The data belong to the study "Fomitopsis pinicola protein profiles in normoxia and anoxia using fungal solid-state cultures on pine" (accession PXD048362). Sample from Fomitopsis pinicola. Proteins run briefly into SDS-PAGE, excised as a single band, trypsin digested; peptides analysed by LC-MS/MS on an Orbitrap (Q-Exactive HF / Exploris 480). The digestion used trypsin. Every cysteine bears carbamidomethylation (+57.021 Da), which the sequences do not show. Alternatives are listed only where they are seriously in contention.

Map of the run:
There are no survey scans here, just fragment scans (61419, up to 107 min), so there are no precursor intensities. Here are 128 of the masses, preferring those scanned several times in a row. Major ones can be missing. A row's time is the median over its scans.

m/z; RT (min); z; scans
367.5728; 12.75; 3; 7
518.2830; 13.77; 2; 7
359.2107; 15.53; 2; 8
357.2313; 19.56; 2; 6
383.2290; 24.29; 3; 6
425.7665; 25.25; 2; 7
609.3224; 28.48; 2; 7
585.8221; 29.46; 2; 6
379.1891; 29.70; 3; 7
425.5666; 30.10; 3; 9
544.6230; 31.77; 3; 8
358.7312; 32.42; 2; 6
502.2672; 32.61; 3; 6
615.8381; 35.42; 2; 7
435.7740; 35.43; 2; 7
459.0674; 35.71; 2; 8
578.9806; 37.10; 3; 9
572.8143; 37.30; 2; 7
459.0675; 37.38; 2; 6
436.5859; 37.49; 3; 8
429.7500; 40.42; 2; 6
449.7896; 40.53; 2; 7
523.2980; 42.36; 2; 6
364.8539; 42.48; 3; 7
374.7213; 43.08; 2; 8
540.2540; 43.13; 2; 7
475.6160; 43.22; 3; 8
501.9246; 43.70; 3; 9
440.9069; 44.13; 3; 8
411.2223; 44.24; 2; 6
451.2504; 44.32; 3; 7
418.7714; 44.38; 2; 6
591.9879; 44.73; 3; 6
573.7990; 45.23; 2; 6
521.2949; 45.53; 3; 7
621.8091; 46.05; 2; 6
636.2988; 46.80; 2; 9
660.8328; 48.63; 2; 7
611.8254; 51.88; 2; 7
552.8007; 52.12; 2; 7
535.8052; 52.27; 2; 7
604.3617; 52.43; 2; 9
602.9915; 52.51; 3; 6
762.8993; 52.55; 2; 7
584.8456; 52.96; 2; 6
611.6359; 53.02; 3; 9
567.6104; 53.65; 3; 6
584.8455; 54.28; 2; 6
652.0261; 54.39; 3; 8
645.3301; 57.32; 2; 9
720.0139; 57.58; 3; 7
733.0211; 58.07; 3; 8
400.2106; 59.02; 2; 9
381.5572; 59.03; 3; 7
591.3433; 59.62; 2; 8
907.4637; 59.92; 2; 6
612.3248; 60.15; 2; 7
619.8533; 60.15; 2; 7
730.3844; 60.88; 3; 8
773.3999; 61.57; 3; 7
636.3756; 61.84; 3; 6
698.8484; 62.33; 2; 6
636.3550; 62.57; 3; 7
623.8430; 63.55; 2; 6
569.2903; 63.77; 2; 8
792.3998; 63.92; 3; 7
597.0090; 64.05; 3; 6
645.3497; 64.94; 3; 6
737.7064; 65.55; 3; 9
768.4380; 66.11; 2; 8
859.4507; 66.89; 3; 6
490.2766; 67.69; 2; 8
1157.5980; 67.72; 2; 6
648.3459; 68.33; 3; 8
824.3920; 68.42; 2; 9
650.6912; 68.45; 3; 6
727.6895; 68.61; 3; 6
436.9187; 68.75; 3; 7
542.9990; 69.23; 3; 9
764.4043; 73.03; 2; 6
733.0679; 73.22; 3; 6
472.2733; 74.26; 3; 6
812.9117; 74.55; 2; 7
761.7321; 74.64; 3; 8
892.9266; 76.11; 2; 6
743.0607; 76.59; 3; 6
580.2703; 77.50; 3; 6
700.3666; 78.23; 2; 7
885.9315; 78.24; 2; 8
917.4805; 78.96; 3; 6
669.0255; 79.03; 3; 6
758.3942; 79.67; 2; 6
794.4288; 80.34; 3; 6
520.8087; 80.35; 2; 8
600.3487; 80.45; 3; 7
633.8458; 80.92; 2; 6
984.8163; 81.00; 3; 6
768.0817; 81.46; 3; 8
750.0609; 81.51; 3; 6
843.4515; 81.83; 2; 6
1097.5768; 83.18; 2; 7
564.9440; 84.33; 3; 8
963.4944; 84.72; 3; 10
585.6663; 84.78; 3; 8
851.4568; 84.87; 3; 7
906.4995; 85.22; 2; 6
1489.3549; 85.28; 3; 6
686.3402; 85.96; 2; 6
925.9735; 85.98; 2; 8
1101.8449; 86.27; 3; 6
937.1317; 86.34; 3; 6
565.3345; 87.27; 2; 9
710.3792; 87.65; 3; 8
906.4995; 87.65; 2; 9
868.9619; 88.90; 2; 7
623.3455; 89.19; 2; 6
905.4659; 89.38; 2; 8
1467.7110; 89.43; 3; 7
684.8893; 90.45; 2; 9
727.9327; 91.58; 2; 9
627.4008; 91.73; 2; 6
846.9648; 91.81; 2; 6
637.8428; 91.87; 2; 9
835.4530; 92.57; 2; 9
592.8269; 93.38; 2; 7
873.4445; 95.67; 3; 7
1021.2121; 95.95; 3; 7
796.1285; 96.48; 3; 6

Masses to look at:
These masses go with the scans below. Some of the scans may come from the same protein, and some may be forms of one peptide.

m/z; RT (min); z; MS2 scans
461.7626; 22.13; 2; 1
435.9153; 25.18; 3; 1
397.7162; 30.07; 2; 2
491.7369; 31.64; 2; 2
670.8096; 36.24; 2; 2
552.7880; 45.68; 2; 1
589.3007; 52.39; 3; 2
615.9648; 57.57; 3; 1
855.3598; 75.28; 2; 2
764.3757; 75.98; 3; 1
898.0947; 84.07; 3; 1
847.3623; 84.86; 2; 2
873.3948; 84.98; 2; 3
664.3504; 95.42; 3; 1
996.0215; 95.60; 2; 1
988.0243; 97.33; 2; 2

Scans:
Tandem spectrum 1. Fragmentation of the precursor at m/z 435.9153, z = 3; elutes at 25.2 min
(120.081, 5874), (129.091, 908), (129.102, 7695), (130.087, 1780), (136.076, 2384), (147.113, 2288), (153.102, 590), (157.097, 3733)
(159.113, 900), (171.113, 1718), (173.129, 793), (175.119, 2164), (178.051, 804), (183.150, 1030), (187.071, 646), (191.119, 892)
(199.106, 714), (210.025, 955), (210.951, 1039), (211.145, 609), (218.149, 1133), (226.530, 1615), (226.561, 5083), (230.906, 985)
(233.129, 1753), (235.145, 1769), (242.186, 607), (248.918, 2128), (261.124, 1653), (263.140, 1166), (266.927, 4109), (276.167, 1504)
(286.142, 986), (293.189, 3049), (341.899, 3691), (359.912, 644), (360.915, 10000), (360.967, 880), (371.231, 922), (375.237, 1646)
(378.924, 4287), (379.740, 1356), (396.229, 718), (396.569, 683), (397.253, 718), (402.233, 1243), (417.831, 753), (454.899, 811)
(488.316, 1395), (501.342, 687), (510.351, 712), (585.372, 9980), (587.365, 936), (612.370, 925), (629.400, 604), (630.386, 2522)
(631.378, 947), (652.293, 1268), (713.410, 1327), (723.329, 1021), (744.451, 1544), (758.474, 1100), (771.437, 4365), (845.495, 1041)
Ion assignments: y1-H2O (129.102), y1-NH3 (130.087), Imm-Y (136.076), y1 (147.113), a2 (171.113), b2 (199.106), y3 (397.253), y10^3 (402.233), y6 (744.451), y7 (845.495)
Candidate sequences:
1. TPYVTPHILHK - fairly confident, 90%
Protein: Phosphoenolpyruvate carboxykinase (ATP) (FOMPIDRAFT_1117902, S8EDA9, Fomitopsis schrenkii)

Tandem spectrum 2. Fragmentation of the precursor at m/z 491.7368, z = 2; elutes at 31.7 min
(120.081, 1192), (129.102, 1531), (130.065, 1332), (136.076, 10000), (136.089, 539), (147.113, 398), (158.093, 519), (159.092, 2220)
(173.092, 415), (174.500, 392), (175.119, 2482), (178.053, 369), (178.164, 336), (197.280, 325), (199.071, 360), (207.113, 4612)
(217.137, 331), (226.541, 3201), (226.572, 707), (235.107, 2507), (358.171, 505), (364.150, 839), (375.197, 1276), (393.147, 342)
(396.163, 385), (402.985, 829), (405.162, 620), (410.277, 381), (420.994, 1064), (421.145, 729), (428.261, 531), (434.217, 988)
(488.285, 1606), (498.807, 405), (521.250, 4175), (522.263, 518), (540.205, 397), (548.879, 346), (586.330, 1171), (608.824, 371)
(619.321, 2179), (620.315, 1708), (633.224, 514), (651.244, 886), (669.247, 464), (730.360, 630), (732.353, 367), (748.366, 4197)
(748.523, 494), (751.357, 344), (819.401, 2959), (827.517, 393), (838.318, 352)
Ion assignments: Imm-Y (136.076), y1-NH3 (158.093), y1 (175.119), a2 (207.113), b2 (235.107), y3-NH3 (358.171), b3 (364.150), y3 (375.197), y4 (488.285), y5 (619.321), y6-H2O (730.360), y6 (748.366), y7 (819.401)
Candidate sequences:
1. YAEMLAER - confident, 99%
Protein: Phosphoenolpyruvate carboxykinase (ATP) (FOMPIDRAFT_1117902, S8EDA9, Fomitopsis schrenkii)
Likely also present: EDGHTEWVSCVR (3+), giving y3 (434.217), y4 (521.250), b5 (540.205), y5 (620.315), b6 (669.247)

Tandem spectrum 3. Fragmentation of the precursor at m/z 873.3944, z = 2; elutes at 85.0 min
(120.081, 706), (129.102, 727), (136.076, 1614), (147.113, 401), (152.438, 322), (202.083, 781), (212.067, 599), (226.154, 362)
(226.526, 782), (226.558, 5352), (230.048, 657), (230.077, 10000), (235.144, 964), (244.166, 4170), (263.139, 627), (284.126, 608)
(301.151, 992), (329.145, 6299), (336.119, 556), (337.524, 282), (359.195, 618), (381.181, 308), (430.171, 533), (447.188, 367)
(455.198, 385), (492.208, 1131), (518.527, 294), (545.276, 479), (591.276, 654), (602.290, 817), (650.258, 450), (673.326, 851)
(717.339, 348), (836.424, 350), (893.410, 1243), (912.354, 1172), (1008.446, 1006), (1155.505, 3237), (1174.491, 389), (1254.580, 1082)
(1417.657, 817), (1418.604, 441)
Ion assignments: Imm-F (120.081), y1-H2O (129.102), Imm-Y (136.076), y1 (147.113), a2 (202.083), b2-H2O (212.067), y2-H2O (226.154), b2 (230.077), internal-VY-CO (235.144), y2 (244.166), internal-VY (263.139), a3 (301.151), b3 (329.145), internal-DGY (336.119), y3 (359.195), internal-AGWD (430.171), b4 (492.208), y4 (545.276), b5 (591.276), y5 (602.290), y6 (673.326), y8 (893.410), y9 (1008.446), y10 (1155.505), y11 (1254.580), y12 (1417.657)
Candidate sequences:
1. DNVYVFDGYAGWDPK - confident, 99%
Protein: Phosphoenolpyruvate carboxykinase (ATP) (FOMPIDRAFT_1117902, S8EDA9, Fomitopsis schrenkii)

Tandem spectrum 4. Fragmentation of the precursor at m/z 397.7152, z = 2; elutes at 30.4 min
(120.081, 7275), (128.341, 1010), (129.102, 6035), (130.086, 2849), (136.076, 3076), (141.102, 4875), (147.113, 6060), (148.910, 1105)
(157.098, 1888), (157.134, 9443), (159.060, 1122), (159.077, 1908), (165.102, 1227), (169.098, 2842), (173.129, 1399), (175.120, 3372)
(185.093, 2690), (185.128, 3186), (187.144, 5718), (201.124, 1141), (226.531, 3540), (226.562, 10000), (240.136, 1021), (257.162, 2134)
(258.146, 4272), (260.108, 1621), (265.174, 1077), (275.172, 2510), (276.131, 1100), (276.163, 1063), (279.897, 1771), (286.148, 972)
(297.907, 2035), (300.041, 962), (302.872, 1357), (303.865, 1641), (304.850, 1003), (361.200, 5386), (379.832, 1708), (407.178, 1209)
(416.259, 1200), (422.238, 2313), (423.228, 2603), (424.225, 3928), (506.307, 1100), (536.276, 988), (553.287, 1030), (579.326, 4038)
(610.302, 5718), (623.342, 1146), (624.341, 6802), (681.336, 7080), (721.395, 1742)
Ion assignments: Imm-F (120.081), y1-H2O (129.102), y1-NH3 (130.086), y1 (147.113), a2 (157.134), b2 (185.128), y2-H2O (257.162), y2-NH3 (258.146), internal-AGM (260.108), y2 (275.172), y3 (422.238), y4 (553.287), y5 (610.302), y6 (681.336)
Candidate sequences:
1. LAGMFQK - confident, 99%
Protein: Phosphoenolpyruvate carboxykinase (ATP) (FOMPIDRAFT_1117902, S8EDA9, Fomitopsis schrenkii)

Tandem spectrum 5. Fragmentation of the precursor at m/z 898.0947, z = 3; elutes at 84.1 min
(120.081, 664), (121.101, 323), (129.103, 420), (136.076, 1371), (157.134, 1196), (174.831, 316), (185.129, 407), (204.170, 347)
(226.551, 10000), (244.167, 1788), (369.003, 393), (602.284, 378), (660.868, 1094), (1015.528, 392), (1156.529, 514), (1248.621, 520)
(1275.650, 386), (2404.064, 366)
Against scan 3, the neutral mass is about 946.49 Da heavier. Shared peaks include scan 3's y2 and y5. Moved by the same mass: that scan's b3 to 1275.650 (b11 here).
Ion assignments: Imm-F (120.081), y1-H2O (129.103), Imm-Y (136.076), a2 (157.134), b2 (185.129), y2 (244.167), y5 (602.284), b11 (1275.650)
Candidate sequences:
1. AIDYLNTRDNVYVFDGYAGWDPK - tentative, 60%
2. anything else - tentative, 40%
Protein: Phosphoenolpyruvate carboxykinase (ATP) (FOMPIDRAFT_1117902, S8EDA9, Fomitopsis schrenkii), if the peptide is right

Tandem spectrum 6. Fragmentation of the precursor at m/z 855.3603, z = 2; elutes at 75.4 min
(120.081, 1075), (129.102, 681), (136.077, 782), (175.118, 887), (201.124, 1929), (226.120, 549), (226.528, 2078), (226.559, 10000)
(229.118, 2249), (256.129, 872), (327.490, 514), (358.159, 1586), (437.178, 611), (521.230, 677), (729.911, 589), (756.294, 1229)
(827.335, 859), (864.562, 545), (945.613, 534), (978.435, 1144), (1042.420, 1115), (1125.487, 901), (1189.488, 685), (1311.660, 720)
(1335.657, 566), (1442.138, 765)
Ion assignments: Imm-F (120.081), Imm-Y (136.077), y1 (175.118), a2 (201.124), b2 (229.118), b3 (358.159), y3 (437.178), y6 (756.294), y7 (827.335), y9 (1042.420), y10-CH4SO (1125.487), y10 (1189.488)
Candidate sequences:
1. DLEYFSQAGFDM[+15.9949]DR - confident, 99%
Protein: Phosphoenolpyruvate carboxykinase (ATP) (FOMPIDRAFT_1117902, S8EDA9, Fomitopsis schrenkii)

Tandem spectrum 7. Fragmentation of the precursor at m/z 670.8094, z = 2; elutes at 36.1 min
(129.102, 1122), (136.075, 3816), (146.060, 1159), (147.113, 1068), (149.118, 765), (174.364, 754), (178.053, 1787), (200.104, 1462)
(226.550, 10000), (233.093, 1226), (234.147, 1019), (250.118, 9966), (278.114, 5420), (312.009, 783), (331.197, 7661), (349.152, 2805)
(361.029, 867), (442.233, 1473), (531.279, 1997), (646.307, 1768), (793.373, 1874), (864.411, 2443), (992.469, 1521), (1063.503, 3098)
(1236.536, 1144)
Ion assignments: y1-H2O (129.102), Imm-Y (136.075), y1 (147.113), internal-AQ (200.104), y2 (234.147), a2 (250.118), b2 (278.114), y3 (331.197), b3 (349.152), y4-H2O (442.233), y5 (531.279), y6 (646.307), y7 (793.373), y8 (864.411), y9 (992.469), y10 (1063.503)
Candidate sequences:
1. NYAQAFDAEPSK - confident, 99%
Protein: Phosphoenolpyruvate carboxykinase (ATP) (FOMPIDRAFT_1117902, S8EDA9, Fomitopsis schrenkii)

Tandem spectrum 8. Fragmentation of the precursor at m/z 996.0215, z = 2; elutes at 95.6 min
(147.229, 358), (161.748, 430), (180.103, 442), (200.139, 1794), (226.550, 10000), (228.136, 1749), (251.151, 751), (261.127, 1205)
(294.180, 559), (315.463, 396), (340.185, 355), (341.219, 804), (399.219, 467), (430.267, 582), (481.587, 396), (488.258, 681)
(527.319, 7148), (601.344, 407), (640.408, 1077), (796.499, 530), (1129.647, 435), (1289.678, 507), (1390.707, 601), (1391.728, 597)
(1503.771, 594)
Ion assignments: a2 (200.139), b2 (228.136), internal-IM[+15.9949] (261.127), b3 (341.219), y4 (430.267), b4 (488.258), y5 (527.319), b5 (601.344), y6 (640.408), y8 (796.499), y11 (1129.647), y12 (1289.678), y13 (1390.707), y14 (1503.771)
Candidate sequences:
1. NIIM[+15.9949]LTCDAFGVLPPVSK - confident, 99%
Protein: Phosphoenolpyruvate carboxykinase (ATP) (FOMPIDRAFT_1117902, S8EDA9, Fomitopsis schrenkii)

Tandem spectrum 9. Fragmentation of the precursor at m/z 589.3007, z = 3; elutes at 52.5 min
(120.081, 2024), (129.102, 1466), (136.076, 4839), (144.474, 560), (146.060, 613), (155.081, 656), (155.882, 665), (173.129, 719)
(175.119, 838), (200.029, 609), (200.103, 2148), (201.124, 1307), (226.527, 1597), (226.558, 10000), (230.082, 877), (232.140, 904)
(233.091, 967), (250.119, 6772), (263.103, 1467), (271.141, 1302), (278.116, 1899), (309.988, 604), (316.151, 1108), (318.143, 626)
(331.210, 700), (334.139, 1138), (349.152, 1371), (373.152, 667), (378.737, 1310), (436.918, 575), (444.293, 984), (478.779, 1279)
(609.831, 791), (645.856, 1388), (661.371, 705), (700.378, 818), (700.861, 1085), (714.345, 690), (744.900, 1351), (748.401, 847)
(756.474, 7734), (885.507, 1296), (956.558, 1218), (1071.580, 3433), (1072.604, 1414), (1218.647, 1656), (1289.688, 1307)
Compared with scan 7, this peptide measures about 425.28 Da heavier. The peaks in common include scan 7's b2 and b3. Moved by the same mass: that scan's y3 to 756.474 (y7 here), y5 to 956.558 (y9 here), y6 to 1071.580 (y10 here), y7 to 1218.647 (y11 here), y8 to 1289.688 (y12 here).
Ion assignments: Imm-F (120.081), Imm-Y (136.076), y1 (175.119), internal-AQ (200.103), y2 (232.140), a2 (250.119), internal-FD (263.103), internal-AQA (271.141), b2 (278.116), y3 (331.210), internal-AFD (334.139), b3 (349.152), y7^2 (378.737), y4 (444.293), y9^2 (478.779), y11^2 (609.831), y13-H2O^2 (700.378), y13-NH3^2 (700.861), y14^2 (744.900), y7 (756.474), y8 (885.507), y9 (956.558), y10 (1071.580), y11 (1218.647), y12 (1289.688)
Candidate sequences:
1. NYAQAFDAEPSKLVGR - confident, 99%
Protein: Phosphoenolpyruvate carboxykinase (ATP) (FOMPIDRAFT_1117902, S8EDA9, Fomitopsis schrenkii)

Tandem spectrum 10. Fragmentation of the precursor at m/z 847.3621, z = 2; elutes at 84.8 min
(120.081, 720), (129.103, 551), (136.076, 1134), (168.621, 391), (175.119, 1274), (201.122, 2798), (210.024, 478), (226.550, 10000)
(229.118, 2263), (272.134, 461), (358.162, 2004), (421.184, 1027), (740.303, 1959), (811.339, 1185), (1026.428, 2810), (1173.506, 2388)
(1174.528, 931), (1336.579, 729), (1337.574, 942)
Relative to scan 6, the neutral mass is about 16.00 Da lighter. Recurring here: that scan's b2, b3 and y1. Moved by the same mass: scan 6's y3 to 421.184, y6 to 740.303, y7 to 811.339, y9 to 1026.428, y10 to 1173.506.
Ion assignments: Imm-F (120.081), Imm-Y (136.076), y1 (175.119), a2 (201.122), b2 (229.118), y2-H2O (272.134), b3 (358.162), y3 (421.184), y6 (740.303), y7 (811.339), y9 (1026.428), y10 (1173.506), y11 (1336.579), y11 isotope (1337.574)
Candidate sequences:
1. DLEYFSQAGFDMDR - confident, 99%
Protein: Phosphoenolpyruvate carboxykinase (ATP) (FOMPIDRAFT_1117902, S8EDA9, Fomitopsis schrenkii)

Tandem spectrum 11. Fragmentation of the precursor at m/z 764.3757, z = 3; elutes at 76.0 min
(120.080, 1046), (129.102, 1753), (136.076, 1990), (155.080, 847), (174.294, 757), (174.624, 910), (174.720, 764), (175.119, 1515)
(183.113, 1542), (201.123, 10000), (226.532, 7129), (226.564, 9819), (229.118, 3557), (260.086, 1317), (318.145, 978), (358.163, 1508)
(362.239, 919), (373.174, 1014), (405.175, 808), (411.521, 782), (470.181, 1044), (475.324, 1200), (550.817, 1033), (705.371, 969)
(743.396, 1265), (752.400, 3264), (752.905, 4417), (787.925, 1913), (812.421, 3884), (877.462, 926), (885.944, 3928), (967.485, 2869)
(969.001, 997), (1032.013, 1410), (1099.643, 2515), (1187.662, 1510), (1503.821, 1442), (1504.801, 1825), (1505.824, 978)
Against scan 10, this peptide measures about 597.40 Da heavier. The peaks in common include that scan's b2, b3 and y1.
Ion assignments: Imm-F (120.080), Imm-Y (136.076), y1 (175.119), a2 (201.123), b2 (229.118), b3 (358.163), y14^2 (812.421), y15^2 (885.944), y16^2 (967.485), y17^2 (1032.013)
Candidate sequences:
1. DLEYFSQAGFDMDRISIKR - fairly confident, 90%
Protein: Phosphoenolpyruvate carboxykinase (ATP) (FOMPIDRAFT_1117902, S8EDA9, Fomitopsis schrenkii)

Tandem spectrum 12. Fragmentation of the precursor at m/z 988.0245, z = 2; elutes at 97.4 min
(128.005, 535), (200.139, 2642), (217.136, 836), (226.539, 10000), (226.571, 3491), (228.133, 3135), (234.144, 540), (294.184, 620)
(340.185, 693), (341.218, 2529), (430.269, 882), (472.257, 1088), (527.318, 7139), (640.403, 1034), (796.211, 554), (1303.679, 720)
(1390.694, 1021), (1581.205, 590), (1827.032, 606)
Against scan 8, the neutral mass is about 15.99 Da lighter. The peaks in common include that scan's b2, b3, y4, y5, y6 and y13. Shifted by that mass: that scan's b4 to 472.257.
Ion assignments: a2 (200.139), b2 (228.133), y2 (234.144), b3 (341.218), y4 (430.269), b4 (472.257), y5 (527.318), y6 (640.403), y13 (1390.694)
Candidate sequences:
1. NIIMLTCDAFGVLPPVSK - fairly confident, 90%
Protein: Phosphoenolpyruvate carboxykinase (ATP) (FOMPIDRAFT_1117902, S8EDA9, Fomitopsis schrenkii)

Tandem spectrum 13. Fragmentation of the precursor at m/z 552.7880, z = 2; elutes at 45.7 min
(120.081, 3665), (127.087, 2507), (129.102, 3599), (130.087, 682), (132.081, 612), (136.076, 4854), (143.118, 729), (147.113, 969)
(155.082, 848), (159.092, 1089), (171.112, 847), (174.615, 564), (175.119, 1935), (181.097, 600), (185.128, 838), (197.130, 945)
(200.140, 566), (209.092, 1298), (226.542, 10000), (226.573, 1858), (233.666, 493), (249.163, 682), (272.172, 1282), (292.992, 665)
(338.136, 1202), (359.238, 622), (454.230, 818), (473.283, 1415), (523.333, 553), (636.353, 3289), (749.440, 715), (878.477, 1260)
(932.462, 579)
Ion assignments: Imm-Y (136.076), y1 (175.119), b2-H2O (209.092), b3-H2O (338.136), y3 (359.238), y4 (473.283), y5 (636.353), y6 (749.440), y7 (878.477)
Candidate sequences:
1. EPEIYNAIR - confident, 99%
Protein: Phosphoenolpyruvate carboxykinase (ATP) (FOMPIDRAFT_1117902, S8EDA9, Fomitopsis schrenkii)

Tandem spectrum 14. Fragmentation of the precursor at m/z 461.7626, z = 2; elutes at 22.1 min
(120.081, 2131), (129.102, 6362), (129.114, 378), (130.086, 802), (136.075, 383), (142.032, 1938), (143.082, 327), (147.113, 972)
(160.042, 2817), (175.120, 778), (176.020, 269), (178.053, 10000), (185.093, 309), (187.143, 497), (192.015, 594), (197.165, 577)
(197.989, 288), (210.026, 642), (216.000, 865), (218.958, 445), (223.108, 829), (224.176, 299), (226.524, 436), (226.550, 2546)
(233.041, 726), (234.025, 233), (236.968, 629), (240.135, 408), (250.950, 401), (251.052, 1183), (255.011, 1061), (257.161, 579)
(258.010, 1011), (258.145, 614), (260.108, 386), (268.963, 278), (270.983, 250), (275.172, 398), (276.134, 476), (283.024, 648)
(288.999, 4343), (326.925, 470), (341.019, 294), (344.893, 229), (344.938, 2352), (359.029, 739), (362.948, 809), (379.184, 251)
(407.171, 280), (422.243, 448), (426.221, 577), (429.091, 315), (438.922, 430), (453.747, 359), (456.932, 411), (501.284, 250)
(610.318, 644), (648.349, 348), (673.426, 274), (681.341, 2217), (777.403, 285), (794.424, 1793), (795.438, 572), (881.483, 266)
Compared with scan 4, this peptide measures about 128.09 Da heavier. Recurring here: that scan's y1, y2, y3 and y6.
Ion assignments: Imm-F (120.081), y1-H2O (129.102), y1-NH3 (130.086), y1 (147.113), b2-H2O (224.176), y2-H2O (257.161), y2-NH3 (258.145), y2 (275.172), y3 (422.243), b5 (501.284), b6 (648.349), y6 (681.341), y7-NH3 (777.403), y7 (794.424)
Candidate sequences:
1. KLAGMFQK - confident, 99%
Protein: Phosphoenolpyruvate carboxykinase (ATP) (FOMPIDRAFT_1117902, S8EDA9, Fomitopsis schrenkii)

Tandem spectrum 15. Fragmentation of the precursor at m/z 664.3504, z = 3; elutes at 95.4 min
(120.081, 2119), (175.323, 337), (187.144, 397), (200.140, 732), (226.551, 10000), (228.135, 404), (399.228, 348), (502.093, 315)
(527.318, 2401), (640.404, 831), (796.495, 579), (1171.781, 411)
Same neutral mass as scan 8, in a different charge state and at about the same time. Recurring here: scan 8's b2, y5, y6 and y8.
Ion assignments: Imm-F (120.081), a2 (200.140), b2 (228.135), y5 (527.318), y6 (640.404), y8 (796.495)
Candidate sequences:
1. NIIM[+15.9949]LTCDAFGVLPPVSK - tentative, 60%
2. anything else - tentative, 40%
Protein: Phosphoenolpyruvate carboxykinase (ATP) (FOMPIDRAFT_1117902, S8EDA9, Fomitopsis schrenkii), if the peptide is right

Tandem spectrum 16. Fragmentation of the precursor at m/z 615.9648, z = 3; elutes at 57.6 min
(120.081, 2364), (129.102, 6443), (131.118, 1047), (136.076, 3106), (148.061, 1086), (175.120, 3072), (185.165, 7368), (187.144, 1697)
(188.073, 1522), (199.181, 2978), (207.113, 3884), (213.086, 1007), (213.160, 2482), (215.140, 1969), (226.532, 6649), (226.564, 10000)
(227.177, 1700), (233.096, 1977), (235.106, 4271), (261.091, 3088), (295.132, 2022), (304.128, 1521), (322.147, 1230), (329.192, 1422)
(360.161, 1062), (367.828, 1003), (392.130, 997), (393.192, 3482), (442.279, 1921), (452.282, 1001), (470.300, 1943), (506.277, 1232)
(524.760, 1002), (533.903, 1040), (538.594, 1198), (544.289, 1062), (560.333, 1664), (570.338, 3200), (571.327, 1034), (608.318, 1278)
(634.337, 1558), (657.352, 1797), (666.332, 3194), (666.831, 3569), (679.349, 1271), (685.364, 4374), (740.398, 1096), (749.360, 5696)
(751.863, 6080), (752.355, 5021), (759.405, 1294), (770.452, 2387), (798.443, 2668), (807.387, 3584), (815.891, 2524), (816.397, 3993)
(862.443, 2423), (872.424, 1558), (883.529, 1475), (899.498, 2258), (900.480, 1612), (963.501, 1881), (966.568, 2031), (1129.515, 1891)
Ion assignments: y1-H2O (129.102), Imm-Y (136.076), a2 (233.096), b2 (261.091), b3 (392.130), y5 (608.318), y6 (679.349), y10 (1129.515)
Candidate sequences:
1. MEMVILGTEYAGEM[+15.9949]KK - fairly confident, 90%
Protein: Phosphoenolpyruvate carboxykinase (ATP) (FOMPIDRAFT_1117902, S8EDA9, Fomitopsis schrenkii)
Likely also present: ILKAGGETLTLDQLAM[+15.9949]R (3+), giving y1 (175.120), b2 (227.177), y3 (393.192), y4 (506.277), y5 (634.337), y6 (749.360), y7 (862.443), b9 (883.529), y8 (963.501)

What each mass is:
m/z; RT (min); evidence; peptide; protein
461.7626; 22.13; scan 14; KLAGMFQK; Phosphoenolpyruvate carboxykinase (ATP) (S8EDA9)
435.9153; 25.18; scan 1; TPYVTPHILHK; Phosphoenolpyruvate carboxykinase (ATP) (S8EDA9)
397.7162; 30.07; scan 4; LAGMFQK; Phosphoenolpyruvate carboxykinase (ATP) (S8EDA9)
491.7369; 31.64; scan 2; YAEMLAER; Phosphoenolpyruvate carboxykinase (ATP) (S8EDA9)
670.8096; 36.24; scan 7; NYAQAFDAEPSK; Phosphoenolpyruvate carboxykinase (ATP) (S8EDA9)
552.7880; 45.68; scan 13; EPEIYNAIR; Phosphoenolpyruvate carboxykinase (ATP) (S8EDA9)
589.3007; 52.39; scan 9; NYAQAFDAEPSKLVGR; Phosphoenolpyruvate carboxykinase (ATP) (S8EDA9)
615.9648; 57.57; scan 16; MEMVILGTEYAGEM[+15.9949]KK; Phosphoenolpyruvate carboxykinase (ATP) (S8EDA9)
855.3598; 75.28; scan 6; DLEYFSQAGFDM[+15.9949]DR; Phosphoenolpyruvate carboxykinase (ATP) (S8EDA9)
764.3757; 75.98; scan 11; DLEYFSQAGFDMDRISIKR; Phosphoenolpyruvate carboxykinase (ATP) (S8EDA9)
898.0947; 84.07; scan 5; AIDYLNTRDNVYVFDGYAGWDPK (uncertain); Phosphoenolpyruvate carboxykinase (ATP) (S8EDA9), if the peptide is right
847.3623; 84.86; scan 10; DLEYFSQAGFDMDR; Phosphoenolpyruvate carboxykinase (ATP) (S8EDA9)
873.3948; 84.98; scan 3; DNVYVFDGYAGWDPK; Phosphoenolpyruvate carboxykinase (ATP) (S8EDA9)
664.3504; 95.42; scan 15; NIIM[+15.9949]LTCDAFGVLPPVSK (uncertain); Phosphoenolpyruvate carboxykinase (ATP) (S8EDA9), if the peptide is right
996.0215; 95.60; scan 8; NIIM[+15.9949]LTCDAFGVLPPVSK; Phosphoenolpyruvate carboxykinase (ATP) (S8EDA9)
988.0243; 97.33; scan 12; NIIMLTCDAFGVLPPVSK; Phosphoenolpyruvate carboxykinase (ATP) (S8EDA9)

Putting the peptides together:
- Scans 1, 2, 3, 4, 6, 7, 8, 9, 10, 11, 12, 13, 14 and 16: 12 peptides of Phosphoenolpyruvate carboxykinase (ATP) (FOMPIDRAFT_1117902, S8EDA9, Fomitopsis schrenkii). These scans cover residues 5-50, 131-145, 213-228, 314-322, 374-391, 439-446 and 534-541 of its 562 residues. Scans 5 and 15 may belong here too.